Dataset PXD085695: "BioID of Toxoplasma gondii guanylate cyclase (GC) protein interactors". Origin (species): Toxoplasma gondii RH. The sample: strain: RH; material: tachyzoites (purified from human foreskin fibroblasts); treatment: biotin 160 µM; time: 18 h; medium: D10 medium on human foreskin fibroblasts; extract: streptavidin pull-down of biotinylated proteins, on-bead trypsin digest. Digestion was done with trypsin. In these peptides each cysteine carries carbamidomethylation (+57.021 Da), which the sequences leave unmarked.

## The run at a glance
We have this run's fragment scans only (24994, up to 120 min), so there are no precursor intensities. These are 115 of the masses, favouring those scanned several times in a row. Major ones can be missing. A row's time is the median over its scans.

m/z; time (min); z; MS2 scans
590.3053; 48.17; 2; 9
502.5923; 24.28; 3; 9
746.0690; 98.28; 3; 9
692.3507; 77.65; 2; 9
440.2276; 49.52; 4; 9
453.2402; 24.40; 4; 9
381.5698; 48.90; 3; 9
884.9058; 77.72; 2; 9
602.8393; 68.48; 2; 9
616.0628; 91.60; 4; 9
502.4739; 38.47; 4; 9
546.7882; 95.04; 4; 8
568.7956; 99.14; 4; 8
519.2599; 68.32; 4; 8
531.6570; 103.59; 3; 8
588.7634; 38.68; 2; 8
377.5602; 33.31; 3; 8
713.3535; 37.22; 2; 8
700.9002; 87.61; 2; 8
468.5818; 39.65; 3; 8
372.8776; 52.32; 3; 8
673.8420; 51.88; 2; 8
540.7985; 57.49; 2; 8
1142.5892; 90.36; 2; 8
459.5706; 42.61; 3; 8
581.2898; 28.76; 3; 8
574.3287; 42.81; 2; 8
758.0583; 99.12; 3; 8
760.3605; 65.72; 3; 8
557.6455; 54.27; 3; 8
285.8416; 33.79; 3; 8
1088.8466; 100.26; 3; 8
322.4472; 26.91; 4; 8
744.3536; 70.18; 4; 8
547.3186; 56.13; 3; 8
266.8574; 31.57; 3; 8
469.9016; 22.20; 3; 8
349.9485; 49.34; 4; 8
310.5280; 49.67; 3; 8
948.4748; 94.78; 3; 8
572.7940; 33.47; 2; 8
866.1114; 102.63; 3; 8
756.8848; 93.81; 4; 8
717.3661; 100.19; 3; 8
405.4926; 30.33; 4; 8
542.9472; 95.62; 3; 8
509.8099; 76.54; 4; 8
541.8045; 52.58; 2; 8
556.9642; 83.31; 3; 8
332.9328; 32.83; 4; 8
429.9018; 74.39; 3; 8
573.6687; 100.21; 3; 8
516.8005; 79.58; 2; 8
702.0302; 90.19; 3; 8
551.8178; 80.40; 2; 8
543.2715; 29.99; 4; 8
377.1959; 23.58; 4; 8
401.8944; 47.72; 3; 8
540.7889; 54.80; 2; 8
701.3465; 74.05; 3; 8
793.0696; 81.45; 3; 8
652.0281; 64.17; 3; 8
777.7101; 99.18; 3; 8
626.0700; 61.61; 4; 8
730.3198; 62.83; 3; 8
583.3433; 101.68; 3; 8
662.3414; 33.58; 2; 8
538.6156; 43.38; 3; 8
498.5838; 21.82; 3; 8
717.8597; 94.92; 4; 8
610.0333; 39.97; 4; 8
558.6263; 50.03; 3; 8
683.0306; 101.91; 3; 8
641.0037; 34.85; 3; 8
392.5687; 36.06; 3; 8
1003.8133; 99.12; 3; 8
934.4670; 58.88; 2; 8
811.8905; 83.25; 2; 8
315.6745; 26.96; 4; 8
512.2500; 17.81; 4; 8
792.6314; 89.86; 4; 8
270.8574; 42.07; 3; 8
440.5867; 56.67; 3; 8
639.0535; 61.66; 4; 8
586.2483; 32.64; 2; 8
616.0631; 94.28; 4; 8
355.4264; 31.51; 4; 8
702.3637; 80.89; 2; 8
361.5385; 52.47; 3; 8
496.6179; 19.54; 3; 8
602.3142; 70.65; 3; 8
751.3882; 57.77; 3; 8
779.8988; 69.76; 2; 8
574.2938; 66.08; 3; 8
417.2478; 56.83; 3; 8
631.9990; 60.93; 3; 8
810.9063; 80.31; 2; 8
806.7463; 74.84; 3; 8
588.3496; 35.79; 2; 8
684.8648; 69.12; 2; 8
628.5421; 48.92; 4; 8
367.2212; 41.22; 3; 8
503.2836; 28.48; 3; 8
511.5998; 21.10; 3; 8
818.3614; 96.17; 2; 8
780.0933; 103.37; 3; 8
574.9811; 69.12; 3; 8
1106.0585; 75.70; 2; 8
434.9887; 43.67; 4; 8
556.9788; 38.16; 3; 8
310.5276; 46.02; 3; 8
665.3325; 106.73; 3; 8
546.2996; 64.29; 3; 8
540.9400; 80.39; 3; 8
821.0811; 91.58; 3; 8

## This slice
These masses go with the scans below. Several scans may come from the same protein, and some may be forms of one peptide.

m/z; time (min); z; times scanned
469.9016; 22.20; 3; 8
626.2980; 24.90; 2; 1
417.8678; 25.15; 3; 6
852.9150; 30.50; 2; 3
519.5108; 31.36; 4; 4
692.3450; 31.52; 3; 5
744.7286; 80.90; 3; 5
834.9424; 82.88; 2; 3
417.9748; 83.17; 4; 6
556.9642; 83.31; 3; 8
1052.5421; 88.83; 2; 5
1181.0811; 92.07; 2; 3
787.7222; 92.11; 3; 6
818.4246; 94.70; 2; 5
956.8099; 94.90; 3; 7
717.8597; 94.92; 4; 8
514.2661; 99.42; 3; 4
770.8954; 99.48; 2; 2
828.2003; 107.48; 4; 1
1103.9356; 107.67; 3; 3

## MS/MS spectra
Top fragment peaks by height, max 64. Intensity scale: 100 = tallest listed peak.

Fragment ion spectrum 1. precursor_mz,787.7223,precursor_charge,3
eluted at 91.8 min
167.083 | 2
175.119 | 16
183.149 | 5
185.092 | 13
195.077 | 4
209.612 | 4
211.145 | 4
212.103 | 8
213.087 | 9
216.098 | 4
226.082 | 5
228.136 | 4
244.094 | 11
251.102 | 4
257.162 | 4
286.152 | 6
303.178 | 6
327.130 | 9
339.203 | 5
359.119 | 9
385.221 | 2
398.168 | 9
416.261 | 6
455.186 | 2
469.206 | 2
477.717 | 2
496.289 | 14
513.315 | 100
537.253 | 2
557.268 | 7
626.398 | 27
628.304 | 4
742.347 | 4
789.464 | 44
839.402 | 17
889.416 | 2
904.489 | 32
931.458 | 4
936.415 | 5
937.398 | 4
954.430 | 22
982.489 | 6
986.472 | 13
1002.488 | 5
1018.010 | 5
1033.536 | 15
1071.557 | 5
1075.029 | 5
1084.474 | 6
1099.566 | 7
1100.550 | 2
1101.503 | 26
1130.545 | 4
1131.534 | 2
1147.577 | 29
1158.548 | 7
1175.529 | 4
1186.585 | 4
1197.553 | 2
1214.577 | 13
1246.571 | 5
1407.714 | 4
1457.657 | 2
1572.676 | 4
Fragment annotation:
175.119	y1 +R
303.178	y2 +Q
416.261	y3 +I
513.315	y4 +P
257.162	y4++
626.398	y5 +L
789.464	y6 +Y
904.489	y7 +D
1033.536	y8 +E
1147.577	y9 +N
1407.714	y11 +FI
982.489	y16++
1018.010	y17++ +A
1075.029	y18++ +N
213.087	b2 +DP
327.130	b3 +N
398.168	b4 +A
455.186	b5 +G
839.402	b8 +DRI
954.430	b9 +D
477.717	b9++
1101.503	b10 +F
1214.577	b11 +I
1457.657	b13 +NE
1572.676	b14 +D
286.152	y2-NH3
496.289	y4-NH3
1130.545	y9-NH3
195.077	b2-H2O
936.415	b9-H2O
937.398	b9-NH3
469.206	b9-NH3++
1084.474	b10-NH3
1197.553	b11-NH3
185.092	a2
1186.585	a11
183.149	int(LP-CO)
211.145	int(LP)
212.103	int(PN)
216.098	int(NE-CO)
226.082	int(NE-H2O)
228.136	int(IN)
244.094	int(NE)
339.203	int(PIQ)
359.119	int(NED)
385.221	int(DRI)
Possible peptides:
- DPNAGDRIDFINEDYLPIQR | almost certain, 99%
Protein: Acetyl-CoA carboxylase ACC1 (TGRH88_000360, A0A7J6KFZ0)

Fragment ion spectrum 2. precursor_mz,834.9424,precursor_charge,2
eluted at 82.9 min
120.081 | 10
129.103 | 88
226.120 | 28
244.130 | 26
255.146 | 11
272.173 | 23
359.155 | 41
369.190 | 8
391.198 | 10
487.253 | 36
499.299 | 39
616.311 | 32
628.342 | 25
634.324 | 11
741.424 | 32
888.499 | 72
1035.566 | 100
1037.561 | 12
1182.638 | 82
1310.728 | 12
Fragment annotation:
272.173	y2 +PR
499.299	y4 +LN
628.342	y5 +E
741.424	y6 +L
888.499	y7 +F
1035.566	y8 +F
1182.638	y9 +F
1310.728	y10 +K
244.130	b2 +KD
359.155	b3 +D
487.253	b4 +K
634.324	b5 +F
391.198	b6++ +F
255.146	y2-NH3
369.190	y3-NH3
226.120	b2-H2O
616.311	b5-H2O
120.081	Imm-F
Possible peptides:
- KDDKFFFLELNPR | almost certain, 99%
Protein: Acetyl-CoA carboxylase ACC1 (TGRH88_000360, A0A7J6KFZ0)

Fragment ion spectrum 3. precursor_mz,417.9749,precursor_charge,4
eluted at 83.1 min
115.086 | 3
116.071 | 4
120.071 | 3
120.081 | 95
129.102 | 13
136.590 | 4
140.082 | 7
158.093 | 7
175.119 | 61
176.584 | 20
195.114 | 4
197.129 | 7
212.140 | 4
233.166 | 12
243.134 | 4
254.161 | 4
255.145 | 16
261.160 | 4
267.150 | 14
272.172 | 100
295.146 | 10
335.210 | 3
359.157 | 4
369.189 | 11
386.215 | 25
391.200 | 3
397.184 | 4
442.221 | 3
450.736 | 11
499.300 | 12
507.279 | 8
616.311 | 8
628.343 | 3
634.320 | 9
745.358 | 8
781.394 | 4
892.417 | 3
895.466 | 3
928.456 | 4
Same neutral mass as scan 2, in a different charge state and at about the same time. The peaks in common include scan 2's b3, b5, b6++, y2, y4 and y5.
Fragment annotation:
175.119	y1 +R
272.172	y2 +P
136.590	y2++
386.215	y3 +N
499.300	y4 +L
628.343	y5 +E
359.157	b3 +KDD
634.320	b5 +KF
781.394	b6 +F
391.200	b6++
928.456	b7 +F
158.093	y1-NH3
254.161	y2-H2O
255.145	y2-NH3
369.189	y3-NH3
616.311	b5-H2O
233.166	int(FL-CO)
243.134	int(LE)
261.160	int(FL)
267.150	int(FF-CO)
295.146	int(FF)
120.081	Imm-F
Possible peptides:
- KDDKFFFLELNPR | almost certain, 99%
Protein: Acetyl-CoA carboxylase ACC1 (TGRH88_000360, A0A7J6KFZ0)

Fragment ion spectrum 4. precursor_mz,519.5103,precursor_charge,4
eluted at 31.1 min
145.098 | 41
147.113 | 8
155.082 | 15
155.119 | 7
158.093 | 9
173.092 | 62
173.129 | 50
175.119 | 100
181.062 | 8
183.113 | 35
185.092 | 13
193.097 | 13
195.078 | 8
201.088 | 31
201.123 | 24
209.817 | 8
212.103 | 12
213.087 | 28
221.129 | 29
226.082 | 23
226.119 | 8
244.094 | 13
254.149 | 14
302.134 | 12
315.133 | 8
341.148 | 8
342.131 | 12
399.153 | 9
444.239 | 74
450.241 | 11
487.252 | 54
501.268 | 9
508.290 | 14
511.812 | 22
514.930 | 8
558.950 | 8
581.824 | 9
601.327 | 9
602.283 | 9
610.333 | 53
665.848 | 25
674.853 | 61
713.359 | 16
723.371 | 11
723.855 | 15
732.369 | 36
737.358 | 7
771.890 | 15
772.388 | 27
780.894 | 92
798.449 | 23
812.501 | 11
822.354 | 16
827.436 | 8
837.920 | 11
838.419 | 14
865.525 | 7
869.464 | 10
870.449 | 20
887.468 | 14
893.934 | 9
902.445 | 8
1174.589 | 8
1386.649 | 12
Fragment annotation:
175.119	y1 +R
887.468	y8
444.239	y8++
508.290	y9++ +K
581.824	y10++ +F
610.333	y11++ +G
674.853	y12++ +E
450.241	y12+++
732.369	y13++ +D
780.894	y14++ +P
837.920	y15++ +N
558.950	y15+++
902.445	y16++ +E
201.123	b2 +VT
1386.649	b13
737.358	b14++ +S
158.093	y1-NH3
869.464	y8-H2O
870.449	y8-NH3
601.327	y11-H2O++
665.848	y12-H2O++
723.371	y13-H2O++
723.855	y13-NH3++
771.890	y14-H2O++
772.388	y14-NH3++
893.934	y16-NH3++
183.113	b2-H2O
254.149	b3-H2O
173.129	a2
145.098	int(TA-CO)
155.082	int(TA-H2O)
173.092	int(TA)
185.092	int(PD-CO)
201.088	int(AE)
212.103	int(NP)
213.087	int(PD)
226.082	int(EN-H2O)
244.094	int(EN)
302.134	int(TAE)
315.133	int(AEN)
341.148	int(ENP)
342.131	int(PDE)
399.153	int(PDEG)
838.419	y15++ isotope
Possible peptides:
- VTAENPDEGFKPTSGRVDR | almost certain, 99%
Protein: Acetyl-CoA carboxylase ACC1 (TGRH88_000360, A0A7J6KFZ0)

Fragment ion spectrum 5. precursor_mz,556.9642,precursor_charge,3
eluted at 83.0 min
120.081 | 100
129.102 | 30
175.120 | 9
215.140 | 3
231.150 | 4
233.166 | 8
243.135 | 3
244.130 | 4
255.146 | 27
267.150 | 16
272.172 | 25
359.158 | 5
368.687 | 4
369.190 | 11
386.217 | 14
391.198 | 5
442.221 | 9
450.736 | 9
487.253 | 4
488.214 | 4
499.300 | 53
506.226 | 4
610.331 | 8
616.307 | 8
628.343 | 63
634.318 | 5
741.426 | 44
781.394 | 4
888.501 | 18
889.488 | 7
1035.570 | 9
The same neutral mass as scan 3, in a different charge state and at about the same time. Recurring here: scan 3's b5, b6, b6++, y1, y2, y3, y4 and y5.
Fragment annotation:
175.120	y1 +R
272.172	y2 +P
386.217	y3 +N
499.300	y4 +L
628.343	y5 +E
741.426	y6 +L
888.501	y7 +F
1035.570	y8 +F
244.130	b2 +KD
359.158	b3 +D
487.253	b4 +K
634.318	b5 +F
781.394	b6 +F
391.198	b6++
255.146	y2-NH3
369.190	y3-NH3
610.331	y5-H2O
616.307	b5-H2O
215.140	int(LE-CO)
243.135	int(LE)
506.226	int(DDKF)
120.081	Imm-F
Possible peptides:
- KDDKFFFLELNPR | almost certain, 99%
Protein: Acetyl-CoA carboxylase ACC1 (TGRH88_000360, A0A7J6KFZ0)

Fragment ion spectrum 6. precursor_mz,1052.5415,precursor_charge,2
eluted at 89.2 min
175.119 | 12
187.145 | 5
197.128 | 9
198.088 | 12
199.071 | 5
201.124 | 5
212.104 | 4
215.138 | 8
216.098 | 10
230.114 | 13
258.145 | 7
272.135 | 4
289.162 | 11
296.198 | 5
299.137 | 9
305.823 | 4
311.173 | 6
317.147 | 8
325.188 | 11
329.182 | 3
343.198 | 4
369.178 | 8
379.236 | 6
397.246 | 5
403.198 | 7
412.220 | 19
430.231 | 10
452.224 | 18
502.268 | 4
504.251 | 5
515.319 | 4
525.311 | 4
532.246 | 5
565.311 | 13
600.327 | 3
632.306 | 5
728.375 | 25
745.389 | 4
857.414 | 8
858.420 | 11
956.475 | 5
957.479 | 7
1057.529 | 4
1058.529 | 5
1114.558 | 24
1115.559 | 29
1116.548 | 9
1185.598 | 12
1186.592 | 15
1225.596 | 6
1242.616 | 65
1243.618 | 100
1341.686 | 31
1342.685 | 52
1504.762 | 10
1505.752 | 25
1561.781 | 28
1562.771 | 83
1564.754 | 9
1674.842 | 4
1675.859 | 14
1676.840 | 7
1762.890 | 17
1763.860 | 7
Fragment annotation:
175.119	y1 +R
289.162	y2 +N
452.224	y3 +Y
565.311	y4 +L
728.375	y5 +Y
857.414	y6 +E
956.475	y7 +V
1057.529	y8 +T
1114.558	y9 +G
1185.598	y10 +A
1242.616	y11 +G
1341.686	y12 +V
1504.762	y13 +Y
1561.781	y14 +G
1674.842	y15 +L
215.138	b2 +LT
343.198	b3 +Q
430.231	b4 +S
600.327	b6 +LG
272.135	y2-NH3
1225.596	y11-NH3
197.128	b2-H2O
325.188	b3-H2O
412.220	b4-H2O
525.311	b5-H2O
745.389	b7-H2O
187.145	a2
198.088	int(QS-H2O)
201.124	int(SL)
212.104	int(TQ-H2O)
216.098	int(QS)
230.114	int(TQ)
258.145	int(SLG)
299.137	int(TQS-H2O)
311.173	int(QSL-H2O)
317.147	int(TQS)
329.182	int(QSL)
1058.529	y8 isotope
1115.559	y9 isotope
1186.592	y10 isotope
Possible peptides:
- LTQSLGYVGAGTVEYLYNR | almost certain, 99%
Protein: Acetyl-CoA carboxylase ACC1 (TGRH88_000360, A0A7J6KFZ0)

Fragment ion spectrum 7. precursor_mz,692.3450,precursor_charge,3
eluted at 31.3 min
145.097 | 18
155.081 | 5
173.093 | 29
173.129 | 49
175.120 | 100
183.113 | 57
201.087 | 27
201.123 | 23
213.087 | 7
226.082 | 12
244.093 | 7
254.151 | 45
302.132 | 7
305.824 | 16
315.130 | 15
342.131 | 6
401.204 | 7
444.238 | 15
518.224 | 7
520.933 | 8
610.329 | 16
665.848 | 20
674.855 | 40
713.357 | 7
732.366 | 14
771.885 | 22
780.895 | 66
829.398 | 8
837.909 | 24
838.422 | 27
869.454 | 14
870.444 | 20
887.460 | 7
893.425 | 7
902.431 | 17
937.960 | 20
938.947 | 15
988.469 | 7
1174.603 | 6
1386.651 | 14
Same neutral mass as scan 4, at another charge and at about the same time. The peaks in common include scan 4's y8, y8++, y11++, y12++, y13++, y14++, y15++ and y16++.
Fragment annotation:
175.120	y1 +R
887.460	y8
444.238	y8++
610.329	y11++ +GFK
674.855	y12++ +E
732.366	y13++ +D
780.895	y14++ +P
837.909	y15++ +N
902.431	y16++ +E
937.960	y17++ +A
988.469	y18++ +T
201.123	b2 +VT
401.204	b4 +AE
1386.651	b13
893.425	b17++
869.454	y8-H2O
870.444	y8-NH3
665.848	y12-H2O++
771.885	y14-H2O++
829.398	y15-NH3++
183.113	b2-H2O
254.151	b3-H2O
173.129	a2
145.097	int(TA-CO)
155.081	int(TA-H2O)
173.093	int(TA)
201.087	int(AE)
213.087	int(PD)
226.082	int(EN-H2O)
244.093	int(EN)
302.132	int(TAE)
315.130	int(AEN)
342.131	int(PDE)
Possible peptides:
- VTAENPDEGFKPTSGRVDR | almost certain, 99%
Protein: Acetyl-CoA carboxylase ACC1 (TGRH88_000360, A0A7J6KFZ0)

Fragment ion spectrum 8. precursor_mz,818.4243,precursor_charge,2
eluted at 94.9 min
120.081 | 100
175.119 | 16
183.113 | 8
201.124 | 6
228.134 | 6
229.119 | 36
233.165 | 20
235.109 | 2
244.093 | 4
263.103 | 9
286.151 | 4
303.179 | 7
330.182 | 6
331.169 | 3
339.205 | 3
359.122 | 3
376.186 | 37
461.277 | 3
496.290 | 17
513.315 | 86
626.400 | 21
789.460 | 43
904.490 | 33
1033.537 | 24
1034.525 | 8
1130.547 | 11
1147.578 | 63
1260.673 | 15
Relative to scan 1, this peptide measures about 725.31 Da lighter. The peaks in common include scan 1's y1, y2, y4, y5, y6, y7, y8 and y9. Shifted by that mass: that scan's b9 to 229.119 (b2 here), b10 to 376.186 (b3 here).
Fragment annotation:
175.119	y1 +R
303.179	y2 +Q
513.315	y4 +PI
626.400	y5 +L
789.460	y6 +Y
904.490	y7 +D
1033.537	y8 +E
1147.578	y9 +N
229.119	b2 +ID
376.186	b3 +F
286.151	y2-NH3
496.290	y4-NH3
1130.547	y9-NH3
201.124	a2
228.134	int(IN)
235.109	int(DF-CO)
244.093	int(NE)
263.103	int(DF)
339.205	int(PIQ)
359.122	int(NED)
120.081	Imm-F
Possible peptides:
- IDFINEDYLPIQR | almost certain, 99%
Protein: Acetyl-CoA carboxylase ACC1 (TGRH88_000360, A0A7J6KFZ0)

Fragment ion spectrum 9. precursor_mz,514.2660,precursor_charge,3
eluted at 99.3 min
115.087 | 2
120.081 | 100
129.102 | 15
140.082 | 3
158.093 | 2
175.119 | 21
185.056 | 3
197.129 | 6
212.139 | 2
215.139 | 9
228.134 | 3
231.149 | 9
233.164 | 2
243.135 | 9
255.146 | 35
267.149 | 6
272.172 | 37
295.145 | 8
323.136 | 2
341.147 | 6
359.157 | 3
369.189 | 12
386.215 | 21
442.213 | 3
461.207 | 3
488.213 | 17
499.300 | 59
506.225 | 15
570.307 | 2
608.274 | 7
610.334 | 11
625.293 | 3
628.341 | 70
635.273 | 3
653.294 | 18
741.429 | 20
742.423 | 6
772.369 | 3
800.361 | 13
Against scan 2, this peptide measures about 128.09 Da lighter. The peaks in common include that scan's y2, y4, y5 and y6. Moved by the same mass: that scan's b4 to 359.157 (b3 here), b5 to 506.225 (b4 here).
Fragment annotation:
175.119	y1 +R
272.172	y2 +P
386.215	y3 +N
499.300	y4 +L
628.341	y5 +E
741.429	y6 +L
359.157	b3 +DDK
506.225	b4 +F
653.294	b5 +F
800.361	b6 +F
158.093	y1-NH3
255.146	y2-NH3
369.189	y3-NH3
610.334	y5-H2O
341.147	b3-H2O
488.213	b4-H2O
772.369	a6
215.139	int(LE-CO)
228.134	int(LN)
243.135	int(LE)
267.149	int(FF-CO)
295.145	int(FF)
442.213	int(FFF)
570.307	int(KFFF)
120.081	Imm-F
Possible peptides:
- DDKFFFLELNPR | almost certain, 99%
Protein: Acetyl-CoA carboxylase ACC1 (TGRH88_000360, A0A7J6KFZ0)

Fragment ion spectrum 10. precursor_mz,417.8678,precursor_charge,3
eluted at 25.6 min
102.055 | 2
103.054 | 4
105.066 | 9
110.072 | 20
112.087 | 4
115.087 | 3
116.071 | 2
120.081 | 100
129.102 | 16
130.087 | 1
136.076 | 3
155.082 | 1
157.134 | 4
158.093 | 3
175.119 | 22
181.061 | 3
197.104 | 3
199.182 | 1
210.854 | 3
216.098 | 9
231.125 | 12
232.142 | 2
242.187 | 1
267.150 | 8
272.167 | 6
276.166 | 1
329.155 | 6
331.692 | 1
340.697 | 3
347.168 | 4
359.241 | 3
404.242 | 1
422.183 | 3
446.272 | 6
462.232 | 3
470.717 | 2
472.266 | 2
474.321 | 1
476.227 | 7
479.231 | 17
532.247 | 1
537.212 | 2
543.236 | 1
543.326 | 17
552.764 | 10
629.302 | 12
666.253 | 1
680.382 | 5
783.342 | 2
Fragment annotation:
175.119	y1 +R
347.168	y3 +GD
532.247	y5 +NA
629.302	y6 +P
479.231	y9++ +GRD
552.764	y10++ +F
158.093	y1-NH3
329.155	y3-H2O
470.717	y9-NH3++
267.150	a2
476.227	int(FGRD)
112.087	Imm-R-NH3
120.081	Imm-F
Possible peptides:
- FFGRDPNAGDR | almost certain, 99%
Protein: Acetyl-CoA carboxylase ACC1 (TGRH88_000360, A0A7J6KFZ0)
Probable second peptide in the scan: SQILKHPSLAR/3 at m/z 417.25, with b2 216.098, y3 359.241, y4 446.272, y5 543.326, y6 680.382

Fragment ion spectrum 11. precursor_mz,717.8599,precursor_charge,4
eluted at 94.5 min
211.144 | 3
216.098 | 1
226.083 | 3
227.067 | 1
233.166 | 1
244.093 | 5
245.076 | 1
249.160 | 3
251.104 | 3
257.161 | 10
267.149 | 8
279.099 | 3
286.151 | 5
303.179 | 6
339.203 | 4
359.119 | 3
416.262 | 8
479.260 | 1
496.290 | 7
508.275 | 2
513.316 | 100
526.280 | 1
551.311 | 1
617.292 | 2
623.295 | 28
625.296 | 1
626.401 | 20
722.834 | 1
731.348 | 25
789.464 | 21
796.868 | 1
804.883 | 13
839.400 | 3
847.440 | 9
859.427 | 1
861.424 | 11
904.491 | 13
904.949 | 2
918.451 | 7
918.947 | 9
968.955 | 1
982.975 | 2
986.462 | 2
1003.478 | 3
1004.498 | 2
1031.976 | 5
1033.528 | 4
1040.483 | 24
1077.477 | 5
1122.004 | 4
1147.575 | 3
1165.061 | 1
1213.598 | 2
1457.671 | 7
Compared with scan 1, this peptide measures about 507.27 Da heavier. Recurring here: scan 1's y3, y4, y4++, y5, y6, y7, y8 and y9. Shifted by that mass, divided by the ion's charge: scan 1's b9++ to 731.348 (b13++ here).
Fragment annotation:
303.179	y2 +QR
416.262	y3 +I
513.316	y4 +P
257.161	y4++
626.401	y5 +L
789.464	y6 +Y
904.491	y7 +D
1033.528	y8 +E
1147.575	y9 +N
623.295	b5
1077.477	b10
617.292	b11++ +R
731.348	b13++ +ID
804.883	b14++ +F
861.424	b15++ +I
918.451	b16++ +N
982.975	b17++ +E
1040.483	b18++ +D
1122.004	b19++ +Y
286.151	y2-NH3
496.290	y4-NH3
722.834	b13-NH3++
1031.976	b18-NH3++
267.149	a2
211.144	int(LP)
216.098	int(NE-CO)
226.083	int(NE-H2O)
227.067	int(ED-H2O)
244.093	int(NE)
245.076	int(ED)
251.104	int(DY-CO)
279.099	int(DY)
339.203	int(PIQ)
359.119	int(NED)
918.947	b16++ isotope
Possible peptides:
- FFGRDPNAGDRIDFINEDYLPIQR | almost certain, 99%
Protein: Acetyl-CoA carboxylase ACC1 (TGRH88_000360, A0A7J6KFZ0)

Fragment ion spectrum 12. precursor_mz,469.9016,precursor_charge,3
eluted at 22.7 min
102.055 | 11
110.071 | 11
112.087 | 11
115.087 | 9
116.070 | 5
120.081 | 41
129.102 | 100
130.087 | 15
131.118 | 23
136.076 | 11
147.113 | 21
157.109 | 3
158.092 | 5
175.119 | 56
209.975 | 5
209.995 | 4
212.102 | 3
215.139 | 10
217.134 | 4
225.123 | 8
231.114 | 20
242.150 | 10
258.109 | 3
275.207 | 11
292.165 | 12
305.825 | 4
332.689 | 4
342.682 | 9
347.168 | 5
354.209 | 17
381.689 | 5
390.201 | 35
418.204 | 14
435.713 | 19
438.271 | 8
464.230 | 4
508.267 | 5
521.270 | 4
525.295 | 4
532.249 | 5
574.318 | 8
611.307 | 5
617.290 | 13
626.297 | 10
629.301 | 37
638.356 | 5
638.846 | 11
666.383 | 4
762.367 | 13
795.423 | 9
Relative to scan 10, this peptide measures about 156.10 Da heavier. Shared peaks include that scan's y1, y3, y5 and y6.
Fragment annotation:
175.119	y1 +R
347.168	y3 +GD
418.204	y4 +A
532.249	y5 +N
629.301	y6 +P
626.297	y11++
508.267	b4
332.689	b5++ +R
390.201	b6++ +D
617.290	b11++
157.109	y1-H2O
158.092	y1-NH3
762.367	b6-NH3
381.689	b6-NH3++
464.230	parent-NH3+++
112.087	Imm-R-NH3
120.081	Imm-F
Possible peptides:
- RFFGRDPNAGDR | almost certain, 99%
Protein: Acetyl-CoA carboxylase ACC1 (TGRH88_000360, A0A7J6KFZ0)

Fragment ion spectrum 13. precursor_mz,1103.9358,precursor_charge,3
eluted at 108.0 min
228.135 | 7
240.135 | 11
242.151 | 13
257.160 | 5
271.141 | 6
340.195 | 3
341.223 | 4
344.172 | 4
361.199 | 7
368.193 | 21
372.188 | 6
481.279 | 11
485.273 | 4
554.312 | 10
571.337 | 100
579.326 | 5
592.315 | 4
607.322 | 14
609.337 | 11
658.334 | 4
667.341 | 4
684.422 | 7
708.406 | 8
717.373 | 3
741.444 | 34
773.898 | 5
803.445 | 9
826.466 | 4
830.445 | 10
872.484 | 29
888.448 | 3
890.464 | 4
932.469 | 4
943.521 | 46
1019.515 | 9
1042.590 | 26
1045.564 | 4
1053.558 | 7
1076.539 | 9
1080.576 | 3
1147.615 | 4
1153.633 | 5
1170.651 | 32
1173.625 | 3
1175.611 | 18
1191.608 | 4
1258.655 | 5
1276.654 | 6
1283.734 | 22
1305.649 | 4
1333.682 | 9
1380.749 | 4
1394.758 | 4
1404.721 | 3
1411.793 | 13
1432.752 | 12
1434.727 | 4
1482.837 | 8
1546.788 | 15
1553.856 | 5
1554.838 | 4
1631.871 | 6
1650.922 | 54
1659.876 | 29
Fragment annotation:
361.199	y2 +WR
571.337	y4 +PL
684.422	y5 +I
741.444	y6 +G
872.484	y7 +M
943.521	y8 +A
1042.590	y9 +V
1170.651	y10 +Q
1283.734	y11 +L
1411.793	y12 +Q
1482.837	y13 +A
1553.856	y14 +A
1650.922	y15 +P
242.151	b2 +LQ
341.223	b3 +V
607.322	b5 +EH
803.445	b7 +PV
1019.515	b9 +SE
1076.539	b10 +G
1175.611	b11 +V
1276.654	b12 +T
1333.682	b13 +G
667.341	b13++
1432.752	b14 +V
1546.788	b15 +N
773.898	b15++
1659.876	b16 +L
830.445	b16++
344.172	y2-NH3
554.312	y4-NH3
1153.633	y10-NH3
1394.758	y12-NH3
1258.655	b12-H2O
658.334	b13-H2O++
579.326	a5
1147.615	a11
1631.871	a16
228.135	int(QV)
240.135	int(PAA)
271.141	int(GVN)
368.193	int(PAAQ)
372.188	int(TGVN)
481.279	int(PAAQL)
609.337	int(PAAQLQ)
Possible peptides:
- LQVEHPVSEGVTGVNLPAAQLQVAMGIPLWR | almost certain, 99%
Protein: Acetyl-CoA carboxylase ACC1 (TGRH88_000360, A0A7J6KFZ0)

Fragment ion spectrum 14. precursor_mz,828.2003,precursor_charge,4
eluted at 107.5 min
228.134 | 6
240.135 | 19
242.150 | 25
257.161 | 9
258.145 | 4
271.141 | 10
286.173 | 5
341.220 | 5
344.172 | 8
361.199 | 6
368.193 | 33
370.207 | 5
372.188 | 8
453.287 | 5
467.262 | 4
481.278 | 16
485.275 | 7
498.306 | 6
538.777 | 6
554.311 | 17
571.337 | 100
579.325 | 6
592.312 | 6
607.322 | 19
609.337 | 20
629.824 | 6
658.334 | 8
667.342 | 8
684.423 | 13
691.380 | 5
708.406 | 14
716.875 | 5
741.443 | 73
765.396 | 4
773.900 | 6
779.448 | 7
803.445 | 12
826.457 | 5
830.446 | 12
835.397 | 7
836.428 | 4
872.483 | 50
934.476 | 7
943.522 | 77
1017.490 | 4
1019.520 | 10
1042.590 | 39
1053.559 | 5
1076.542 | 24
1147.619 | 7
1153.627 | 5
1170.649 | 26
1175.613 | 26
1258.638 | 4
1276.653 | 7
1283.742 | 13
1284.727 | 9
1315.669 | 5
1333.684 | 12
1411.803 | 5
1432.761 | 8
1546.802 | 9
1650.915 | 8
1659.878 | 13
Same neutral mass as scan 13, in a different charge state. The peaks in common include scan 13's y6, y7, y8, y9, y10, y11, y12 and y15.
Fragment annotation:
361.199	y2 +WR
571.337	y4 +PL
286.173	y4++
684.423	y5 +I
741.443	y6 +G
872.483	y7 +M
943.522	y8 +A
1042.590	y9 +V
1170.649	y10 +Q
1283.742	y11 +L
1411.803	y12 +Q
1650.915	y15 +PAA
242.150	b2 +LQ
341.220	b3 +V
607.322	b5 +EH
803.445	b7 +PV
1019.520	b9 +SE
1076.542	b10 +G
538.777	b10++
1175.613	b11 +V
1276.653	b12 +T
1333.684	b13 +G
667.342	b13++
1432.761	b14 +V
716.875	b14++
1546.802	b15 +N
773.900	b15++
1659.878	b16 +L
830.446	b16++
344.172	y2-NH3
554.311	y4-NH3
1153.627	y10-NH3
1258.638	b12-H2O
629.824	b12-H2O++
1315.669	b13-H2O
658.334	b13-H2O++
765.396	b15-NH3++
579.325	a5
1147.619	a11
228.134	int(QV)
240.135	int(PAA)
258.145	int(GVT)
271.141	int(GVN)
368.193	int(PAAQ)
372.188	int(TGVN)
481.278	int(PAAQL)
609.337	int(PAAQLQ)
Possible peptides:
- LQVEHPVSEGVTGVNLPAAQLQVAMGIPLWR | almost certain, 99%
Protein: Acetyl-CoA carboxylase ACC1 (TGRH88_000360, A0A7J6KFZ0)

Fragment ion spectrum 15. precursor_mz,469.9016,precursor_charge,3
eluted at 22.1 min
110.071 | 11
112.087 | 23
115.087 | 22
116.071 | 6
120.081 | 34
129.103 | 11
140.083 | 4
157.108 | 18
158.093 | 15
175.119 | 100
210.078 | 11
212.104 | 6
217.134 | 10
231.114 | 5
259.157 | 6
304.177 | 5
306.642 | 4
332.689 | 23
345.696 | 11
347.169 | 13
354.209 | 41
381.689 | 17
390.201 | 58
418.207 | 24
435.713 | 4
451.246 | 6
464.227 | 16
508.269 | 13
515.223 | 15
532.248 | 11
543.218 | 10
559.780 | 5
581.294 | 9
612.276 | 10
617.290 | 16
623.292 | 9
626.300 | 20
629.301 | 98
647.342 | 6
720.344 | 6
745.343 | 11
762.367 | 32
Same precursor as scan 12. Shared peaks include scan 12's b6++, b11++, y1, y3, y4, y5, y6 and y11++.
Fragment annotation:
175.119	y1 +R
347.169	y3 +GD
418.207	y4 +A
532.248	y5 +N
629.301	y6 +P
626.300	y11++
304.177	b2 +RF
451.246	b3 +F
508.269	b4 +G
332.689	b5++ +R
390.201	b6++ +D
559.780	b10++
617.290	b11++ +D
157.108	y1-H2O
158.093	y1-NH3
515.223	y5-NH3
612.276	y6-NH3
306.642	y6-NH3++
647.342	b5-NH3
762.367	b6-NH3
381.689	b6-NH3++
464.227	parent-NH3+++
212.104	int(PN)
112.087	Imm-R-NH3
120.081	Imm-F
Possible peptides:
- RFFGRDPNAGDR | almost certain, 99%
Protein: Acetyl-CoA carboxylase ACC1 (TGRH88_000360, A0A7J6KFZ0)

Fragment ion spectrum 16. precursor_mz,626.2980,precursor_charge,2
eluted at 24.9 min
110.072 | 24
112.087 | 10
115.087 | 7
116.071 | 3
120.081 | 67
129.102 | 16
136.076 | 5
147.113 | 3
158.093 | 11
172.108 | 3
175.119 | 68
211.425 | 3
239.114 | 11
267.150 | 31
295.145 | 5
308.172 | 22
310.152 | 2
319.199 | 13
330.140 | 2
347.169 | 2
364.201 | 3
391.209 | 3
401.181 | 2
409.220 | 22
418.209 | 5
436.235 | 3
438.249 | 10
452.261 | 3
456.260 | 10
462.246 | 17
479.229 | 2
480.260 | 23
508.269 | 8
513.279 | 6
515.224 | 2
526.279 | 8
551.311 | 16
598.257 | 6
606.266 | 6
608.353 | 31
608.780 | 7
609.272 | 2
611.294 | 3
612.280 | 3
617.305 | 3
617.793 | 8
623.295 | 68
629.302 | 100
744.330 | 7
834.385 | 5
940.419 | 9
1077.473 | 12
The same neutral mass as scan 10, in a different charge state. Recurring here: that scan's y1, y3, y6 and y9++.
Fragment annotation:
175.119	y1 +R
347.169	y3 +GD
418.209	y4 +A
629.302	y6 +PN
744.330	y7 +D
479.229	y9++ +GR
295.145	b2 +FF
508.269	b4 +GR
623.295	b5 +D
834.385	b7 +PN
1077.473	b10 +AGD
158.093	y1-NH3
330.140	y3-NH3
401.181	y4-NH3
515.224	y5-NH3
611.294	y6-H2O
612.280	y6-NH3
940.419	y9-NH3
606.266	b5-NH3
267.150	a2
112.087	Imm-R-NH3
120.081	Imm-F
Possible peptides:
- FFGRDPNAGDR | almost certain, 99%
Protein: Acetyl-CoA carboxylase ACC1 (TGRH88_000360, A0A7J6KFZ0)

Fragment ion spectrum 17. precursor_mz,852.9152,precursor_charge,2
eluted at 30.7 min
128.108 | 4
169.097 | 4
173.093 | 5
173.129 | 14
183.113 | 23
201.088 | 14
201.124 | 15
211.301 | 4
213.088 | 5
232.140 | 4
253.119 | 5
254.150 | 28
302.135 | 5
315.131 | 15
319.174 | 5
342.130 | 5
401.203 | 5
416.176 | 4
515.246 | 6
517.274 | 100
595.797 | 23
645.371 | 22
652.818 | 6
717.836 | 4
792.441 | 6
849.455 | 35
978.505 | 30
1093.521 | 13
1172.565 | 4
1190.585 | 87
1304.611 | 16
Relative to scan 4, this peptide measures about 370.20 Da lighter. Shared peaks include that scan's b2. Shifted by that mass, divided by the ion's charge: that scan's y8 to 517.274 (y5 here), y14++ to 595.797 (y11++ here), y15++ to 652.818 (y12++ here).
Fragment annotation:
232.140	y2 +GR
319.174	y3 +S
517.274	y5 +PT
645.371	y6 +K
792.441	y7 +F
849.455	y8 +G
978.505	y9 +E
1093.521	y10 +D
1190.585	y11 +P
595.797	y11++
1304.611	y12 +N
652.818	y12++
201.124	b2 +VT
401.203	b4 +AE
515.246	b5 +N
1172.565	y11-H2O
183.113	b2-H2O
254.150	b3-H2O
173.129	a2
173.093	int(TA)
201.088	int(AE)
213.088	int(PD)
302.135	int(TAE)
315.131	int(AEN)
342.130	int(PDE)
416.176	int(TAEN)
Possible peptides:
- VTAENPDEGFKPTSGR | almost certain, 99%
Protein: Acetyl-CoA carboxylase ACC1 (TGRH88_000360, A0A7J6KFZ0)

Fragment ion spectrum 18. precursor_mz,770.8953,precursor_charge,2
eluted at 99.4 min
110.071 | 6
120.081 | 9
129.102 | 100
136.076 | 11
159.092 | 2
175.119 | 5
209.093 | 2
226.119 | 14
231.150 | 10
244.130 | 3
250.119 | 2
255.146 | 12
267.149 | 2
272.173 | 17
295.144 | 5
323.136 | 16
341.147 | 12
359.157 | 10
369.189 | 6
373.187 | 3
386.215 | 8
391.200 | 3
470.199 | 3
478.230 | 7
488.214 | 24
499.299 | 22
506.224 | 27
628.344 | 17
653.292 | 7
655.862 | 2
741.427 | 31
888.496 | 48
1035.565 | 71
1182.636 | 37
The same neutral mass as scan 9, in a different charge state and at about the same time. Recurring here: scan 9's b4, b5, y1, y2, y3, y4, y5 and y6.
Fragment annotation:
175.119	y1 +R
272.173	y2 +P
386.215	y3 +N
499.299	y4 +L
628.344	y5 +E
741.427	y6 +L
888.496	y7 +F
1035.565	y8 +F
1182.636	y9 +F
655.862	y10++ +K
359.157	b3 +DDK
506.224	b4 +F
653.292	b5 +F
255.146	y2-NH3
369.189	y3-NH3
341.147	b3-H2O
488.214	b4-H2O
478.230	a4
244.130	int(DK)
267.149	int(FF-CO)
295.144	int(FF)
391.200	int(DKF)
120.081	Imm-F
Possible peptides:
- DDKFFFLELNPR | almost certain, 99%
Protein: Acetyl-CoA carboxylase ACC1 (TGRH88_000360, A0A7J6KFZ0)

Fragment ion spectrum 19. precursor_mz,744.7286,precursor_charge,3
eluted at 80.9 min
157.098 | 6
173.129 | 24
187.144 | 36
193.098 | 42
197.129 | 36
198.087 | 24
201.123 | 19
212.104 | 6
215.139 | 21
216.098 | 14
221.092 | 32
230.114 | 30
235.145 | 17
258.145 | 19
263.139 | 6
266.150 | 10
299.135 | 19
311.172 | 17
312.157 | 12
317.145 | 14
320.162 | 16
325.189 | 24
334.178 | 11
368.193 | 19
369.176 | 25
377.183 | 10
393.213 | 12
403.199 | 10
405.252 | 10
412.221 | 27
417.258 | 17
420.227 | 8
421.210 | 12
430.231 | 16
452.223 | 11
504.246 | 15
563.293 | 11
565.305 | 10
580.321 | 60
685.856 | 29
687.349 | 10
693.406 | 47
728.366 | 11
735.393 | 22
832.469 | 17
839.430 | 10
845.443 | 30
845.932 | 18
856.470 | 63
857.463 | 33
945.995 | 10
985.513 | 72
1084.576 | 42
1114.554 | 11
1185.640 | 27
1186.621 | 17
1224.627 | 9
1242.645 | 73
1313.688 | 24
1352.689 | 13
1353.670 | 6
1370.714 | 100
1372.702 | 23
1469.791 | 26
Against scan 6, the neutral mass is about 128.10 Da heavier. Recurring here: that scan's b2 and b4. Moved by the same mass: scan 6's y2 to 417.258 (y3 here), y3 to 580.321 (y4 here), y4 to 693.406 (y5 here), y5 to 856.470 (y6 here), y6 to 985.513 (y7 here).
Fragment annotation:
417.258	y3 +NRK
580.321	y4 +Y
693.406	y5 +L
856.470	y6 +Y
985.513	y7 +E
1084.576	y8 +V
1185.640	y9 +T
1242.645	y10 +G
1313.688	y11 +A
1370.714	y12 +G
685.856	y12++
1469.791	y13 +V
735.393	y13++
845.443	y15++ +GY
215.139	b2 +LT
430.231	b4 +QS
563.293	y4-NH3
420.227	y6-NH3++
1224.627	y10-H2O
1352.689	y12-H2O
1353.670	y12-NH3
197.129	b2-H2O
325.189	b3-H2O
412.221	b4-H2O
187.144	a2
157.098	int(VG)
173.129	int(SL-CO)
193.098	int(GY-CO)
198.087	int(QS-H2O)
201.123	int(SL)
212.104	int(TQ-H2O)
216.098	int(QS)
221.092	int(GY)
230.114	int(TQ)
235.145	int(YV-CO)
258.145	int(SLG)
263.139	int(YV)
299.135	int(TQS-H2O)
317.145	int(TQS)
320.162	int(GYV)
334.178	int(LGY)
377.183	int(GYVG)
421.210	int(SLGY)
Possible peptides:
- LTQSLGYVGAGTVEYLYNRK | almost certain, 99%
Protein: Acetyl-CoA carboxylase ACC1 (TGRH88_000360, A0A7J6KFZ0)

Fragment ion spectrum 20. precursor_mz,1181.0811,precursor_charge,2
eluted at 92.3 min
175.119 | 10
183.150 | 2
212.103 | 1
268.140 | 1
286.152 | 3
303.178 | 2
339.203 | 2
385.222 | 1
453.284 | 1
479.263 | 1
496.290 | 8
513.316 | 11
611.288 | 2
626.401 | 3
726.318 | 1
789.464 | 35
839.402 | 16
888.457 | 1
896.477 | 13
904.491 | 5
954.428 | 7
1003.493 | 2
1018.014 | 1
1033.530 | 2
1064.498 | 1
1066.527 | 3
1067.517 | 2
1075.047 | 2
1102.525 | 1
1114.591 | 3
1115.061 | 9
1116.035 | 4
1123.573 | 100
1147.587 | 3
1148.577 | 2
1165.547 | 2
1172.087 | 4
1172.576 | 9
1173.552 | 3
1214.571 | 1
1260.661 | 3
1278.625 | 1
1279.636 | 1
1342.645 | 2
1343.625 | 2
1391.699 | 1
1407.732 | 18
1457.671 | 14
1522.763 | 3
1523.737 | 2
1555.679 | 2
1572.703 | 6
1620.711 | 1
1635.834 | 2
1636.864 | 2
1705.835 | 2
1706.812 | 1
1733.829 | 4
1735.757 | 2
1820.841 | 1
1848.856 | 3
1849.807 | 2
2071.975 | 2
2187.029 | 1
Same neutral mass as scan 1, at another charge and at about the same time. The peaks in common include that scan's y5, y6, y7, y8, y9, y11, y17++ and y18++.
Fragment annotation:
175.119	y1 +R
303.178	y2 +Q
513.316	y4 +PI
626.401	y5 +L
789.464	y6 +Y
904.491	y7 +D
1033.530	y8 +E
1147.587	y9 +N
1260.661	y10 +I
1407.732	y11 +F
1522.763	y12 +D
1635.834	y13 +I
896.477	y14++ +R
1018.014	y17++ +AGD
1075.047	y18++ +N
1123.573	y19++ +P
726.318	b7
839.402	b8 +I
954.428	b9 +D
1214.571	b11 +FI
1457.671	b13 +NE
1572.703	b14 +D
1735.757	b15 +Y
1848.856	b16 +L
2187.029	b19 +PIQ
286.152	y2-NH3
496.290	y4-NH3
1066.527	y18-NH3++
1115.061	y19-NH3++
1555.679	b14-NH3
1820.841	a16
1172.087	parent-H2O++
1172.576	parent-NH3++
212.103	int(PN)
339.203	int(PIQ)
385.222	int(DRI)
611.288	int(PNAGDR)
Possible peptides:
- DPNAGDRIDFINEDYLPIQR | almost certain, 99%
Protein: Acetyl-CoA carboxylase ACC1 (TGRH88_000360, A0A7J6KFZ0)

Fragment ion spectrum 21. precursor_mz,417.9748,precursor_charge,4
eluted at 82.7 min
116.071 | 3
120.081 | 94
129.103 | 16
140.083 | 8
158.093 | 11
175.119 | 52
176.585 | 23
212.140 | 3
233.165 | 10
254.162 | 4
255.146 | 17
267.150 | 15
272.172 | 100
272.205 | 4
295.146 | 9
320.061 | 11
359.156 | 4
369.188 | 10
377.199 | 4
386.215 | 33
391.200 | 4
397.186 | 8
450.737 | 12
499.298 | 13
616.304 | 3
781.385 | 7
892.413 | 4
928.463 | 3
Same neutral mass as scan 2, in a different charge state and at about the same time. Recurring here: that scan's b3, b6++, y2 and y4.
Fragment annotation:
175.119	y1 +R
272.172	y2 +P
386.215	y3 +N
499.298	y4 +L
359.156	b3 +KDD
781.385	b6 +KFF
391.200	b6++
928.463	b7 +F
158.093	y1-NH3
254.162	y2-H2O
255.146	y2-NH3
369.188	y3-NH3
616.304	b5-H2O
267.150	int(FF-CO)
295.146	int(FF)
120.081	Imm-F
Possible peptides:
- KDDKFFFLELNPR | almost certain, 99%
Protein: Acetyl-CoA carboxylase ACC1 (TGRH88_000360, A0A7J6KFZ0)

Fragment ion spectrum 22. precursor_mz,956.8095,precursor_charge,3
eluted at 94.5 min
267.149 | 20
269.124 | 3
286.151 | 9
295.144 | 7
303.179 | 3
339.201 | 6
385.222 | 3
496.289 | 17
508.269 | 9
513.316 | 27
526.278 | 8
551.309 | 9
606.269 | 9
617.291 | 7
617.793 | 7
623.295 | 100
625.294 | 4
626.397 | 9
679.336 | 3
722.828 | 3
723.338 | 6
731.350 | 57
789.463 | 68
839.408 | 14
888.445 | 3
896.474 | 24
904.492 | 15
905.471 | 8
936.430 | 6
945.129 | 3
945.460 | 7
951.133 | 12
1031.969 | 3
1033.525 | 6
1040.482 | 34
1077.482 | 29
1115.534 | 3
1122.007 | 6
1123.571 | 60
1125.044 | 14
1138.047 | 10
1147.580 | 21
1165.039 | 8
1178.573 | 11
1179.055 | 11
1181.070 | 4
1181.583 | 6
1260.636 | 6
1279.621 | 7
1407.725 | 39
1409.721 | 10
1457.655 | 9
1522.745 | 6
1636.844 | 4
Same neutral mass as scan 11, at another charge and at about the same time. Shared peaks include scan 11's b19++, y2, y4, y5, y6, y7, y8 and y9.
Fragment annotation:
303.179	y2 +QR
513.316	y4 +PI
626.397	y5 +L
789.463	y6 +Y
904.492	y7 +D
1033.525	y8 +E
1147.580	y9 +N
1407.725	y11 +FI
1522.745	y12 +D
896.474	y14++ +RI
1123.571	y19++
1181.070	y20++ +D
295.144	b2 +FF
508.269	b4 +GR
623.295	b5 +D
1077.482	b10
617.291	b11++ +R
731.350	b13++ +ID
1040.482	b18++
1122.007	b19++ +Y
1178.573	b20++ +L
286.151	y2-NH3
496.289	y4-NH3
945.460	y15-NH3++
606.269	b5-NH3
722.828	b13-NH3++
1031.969	b18-NH3++
267.149	a2
951.133	parent-NH3+++
339.201	int(PIQ)
385.222	int(DRI)
617.793	b11++ isotope
Possible peptides:
- FFGRDPNAGDRIDFINEDYLPIQR | almost certain, 99%
Protein: Acetyl-CoA carboxylase ACC1 (TGRH88_000360, A0A7J6KFZ0)

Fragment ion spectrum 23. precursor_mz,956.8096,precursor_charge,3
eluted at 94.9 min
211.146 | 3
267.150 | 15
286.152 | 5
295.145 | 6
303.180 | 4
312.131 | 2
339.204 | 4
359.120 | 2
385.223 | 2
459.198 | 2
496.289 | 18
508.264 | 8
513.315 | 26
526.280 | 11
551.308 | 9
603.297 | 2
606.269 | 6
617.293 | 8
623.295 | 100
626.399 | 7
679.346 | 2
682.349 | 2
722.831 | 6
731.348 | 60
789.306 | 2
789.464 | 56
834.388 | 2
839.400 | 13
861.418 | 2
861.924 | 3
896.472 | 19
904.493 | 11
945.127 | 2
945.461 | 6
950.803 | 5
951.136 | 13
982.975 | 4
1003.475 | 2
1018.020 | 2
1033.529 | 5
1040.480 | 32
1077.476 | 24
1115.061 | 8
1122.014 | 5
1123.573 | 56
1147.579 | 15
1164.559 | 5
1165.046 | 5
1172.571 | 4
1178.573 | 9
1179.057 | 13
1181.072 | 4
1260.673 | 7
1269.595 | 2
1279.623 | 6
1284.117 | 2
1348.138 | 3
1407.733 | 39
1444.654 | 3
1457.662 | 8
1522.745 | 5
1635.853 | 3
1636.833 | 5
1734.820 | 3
Same precursor as scan 22 and at about the same time. Recurring here: scan 22's y7, y8, y9, y11, y12, y14++, y19++ and y20++.
Fragment annotation:
303.180	y2 +QR
513.315	y4 +PI
626.399	y5 +L
789.464	y6 +Y
904.493	y7 +D
1033.529	y8 +E
1147.579	y9 +N
1260.673	y10 +I
1407.733	y11 +F
1522.745	y12 +D
1635.853	y13 +I
896.472	y14++ +R
1018.020	y17++ +AGD
1123.573	y19++ +PN
1181.072	y20++ +D
295.145	b2 +FF
508.264	b4 +GR
623.295	b5 +D
834.388	b7 +PN
1077.476	b10 +AGD
617.293	b11++ +R
731.348	b13++ +ID
861.418	b15++ +FI
982.975	b17++ +NE
1040.480	b18++ +D
1122.014	b19++ +Y
1178.573	b20++ +L
286.152	y2-NH3
496.289	y4-NH3
945.461	y15-NH3++
1115.061	y19-NH3++
1172.571	y20-NH3++
606.269	b5-NH3
1444.654	b13-NH3
722.831	b13-NH3++
267.150	a2
950.803	parent-H2O+++
951.136	parent-NH3+++
211.146	int(LP)
339.204	int(PIQ)
359.120	int(NED)
385.223	int(DRI)
861.924	b15++ isotope
Possible peptides:
- FFGRDPNAGDRIDFINEDYLPIQR | almost certain, 99%
Protein: Acetyl-CoA carboxylase ACC1 (TGRH88_000360, A0A7J6KFZ0)

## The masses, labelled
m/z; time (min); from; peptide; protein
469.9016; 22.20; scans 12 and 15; RFFGRDPNAGDR; Acetyl-CoA carboxylase ACC1 (A0A7J6KFZ0)
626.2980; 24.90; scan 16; FFGRDPNAGDR; Acetyl-CoA carboxylase ACC1 (A0A7J6KFZ0)
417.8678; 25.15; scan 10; FFGRDPNAGDR; Acetyl-CoA carboxylase ACC1 (A0A7J6KFZ0)
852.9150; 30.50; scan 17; VTAENPDEGFKPTSGR; Acetyl-CoA carboxylase ACC1 (A0A7J6KFZ0)
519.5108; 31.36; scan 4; VTAENPDEGFKPTSGRVDR; Acetyl-CoA carboxylase ACC1 (A0A7J6KFZ0)
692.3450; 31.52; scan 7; VTAENPDEGFKPTSGRVDR; Acetyl-CoA carboxylase ACC1 (A0A7J6KFZ0)
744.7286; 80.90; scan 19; LTQSLGYVGAGTVEYLYNRK; Acetyl-CoA carboxylase ACC1 (A0A7J6KFZ0)
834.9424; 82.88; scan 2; KDDKFFFLELNPR; Acetyl-CoA carboxylase ACC1 (A0A7J6KFZ0)
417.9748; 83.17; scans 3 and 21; KDDKFFFLELNPR; Acetyl-CoA carboxylase ACC1 (A0A7J6KFZ0)
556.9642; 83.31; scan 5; KDDKFFFLELNPR; Acetyl-CoA carboxylase ACC1 (A0A7J6KFZ0)
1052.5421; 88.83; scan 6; LTQSLGYVGAGTVEYLYNR; Acetyl-CoA carboxylase ACC1 (A0A7J6KFZ0)
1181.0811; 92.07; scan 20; DPNAGDRIDFINEDYLPIQR; Acetyl-CoA carboxylase ACC1 (A0A7J6KFZ0)
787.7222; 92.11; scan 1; DPNAGDRIDFINEDYLPIQR; Acetyl-CoA carboxylase ACC1 (A0A7J6KFZ0)
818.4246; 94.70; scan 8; IDFINEDYLPIQR; Acetyl-CoA carboxylase ACC1 (A0A7J6KFZ0)
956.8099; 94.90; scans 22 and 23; FFGRDPNAGDRIDFINEDYLPIQR; Acetyl-CoA carboxylase ACC1 (A0A7J6KFZ0)
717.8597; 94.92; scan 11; FFGRDPNAGDRIDFINEDYLPIQR; Acetyl-CoA carboxylase ACC1 (A0A7J6KFZ0)
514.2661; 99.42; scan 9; DDKFFFLELNPR; Acetyl-CoA carboxylase ACC1 (A0A7J6KFZ0)
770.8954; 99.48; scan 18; DDKFFFLELNPR; Acetyl-CoA carboxylase ACC1 (A0A7J6KFZ0)
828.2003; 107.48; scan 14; LQVEHPVSEGVTGVNLPAAQLQVAMGIPLWR; Acetyl-CoA carboxylase ACC1 (A0A7J6KFZ0)
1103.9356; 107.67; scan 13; LQVEHPVSEGVTGVNLPAAQLQVAMGIPLWR; Acetyl-CoA carboxylase ACC1 (A0A7J6KFZ0)

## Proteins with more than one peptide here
- Scans 1, 2, 3, 4, 5, 6, 7, 8, 9, 10, 11, 12, 13, 14, 15, 16, 17, 18, 19, 20, 21, 22 and 23: 12 peptides of Acetyl-CoA carboxylase ACC1 (TGRH88_000360, A0A7J6KFZ0). These scans cover residues 614-676, 682-706 and 713-731 of its 2600 residues.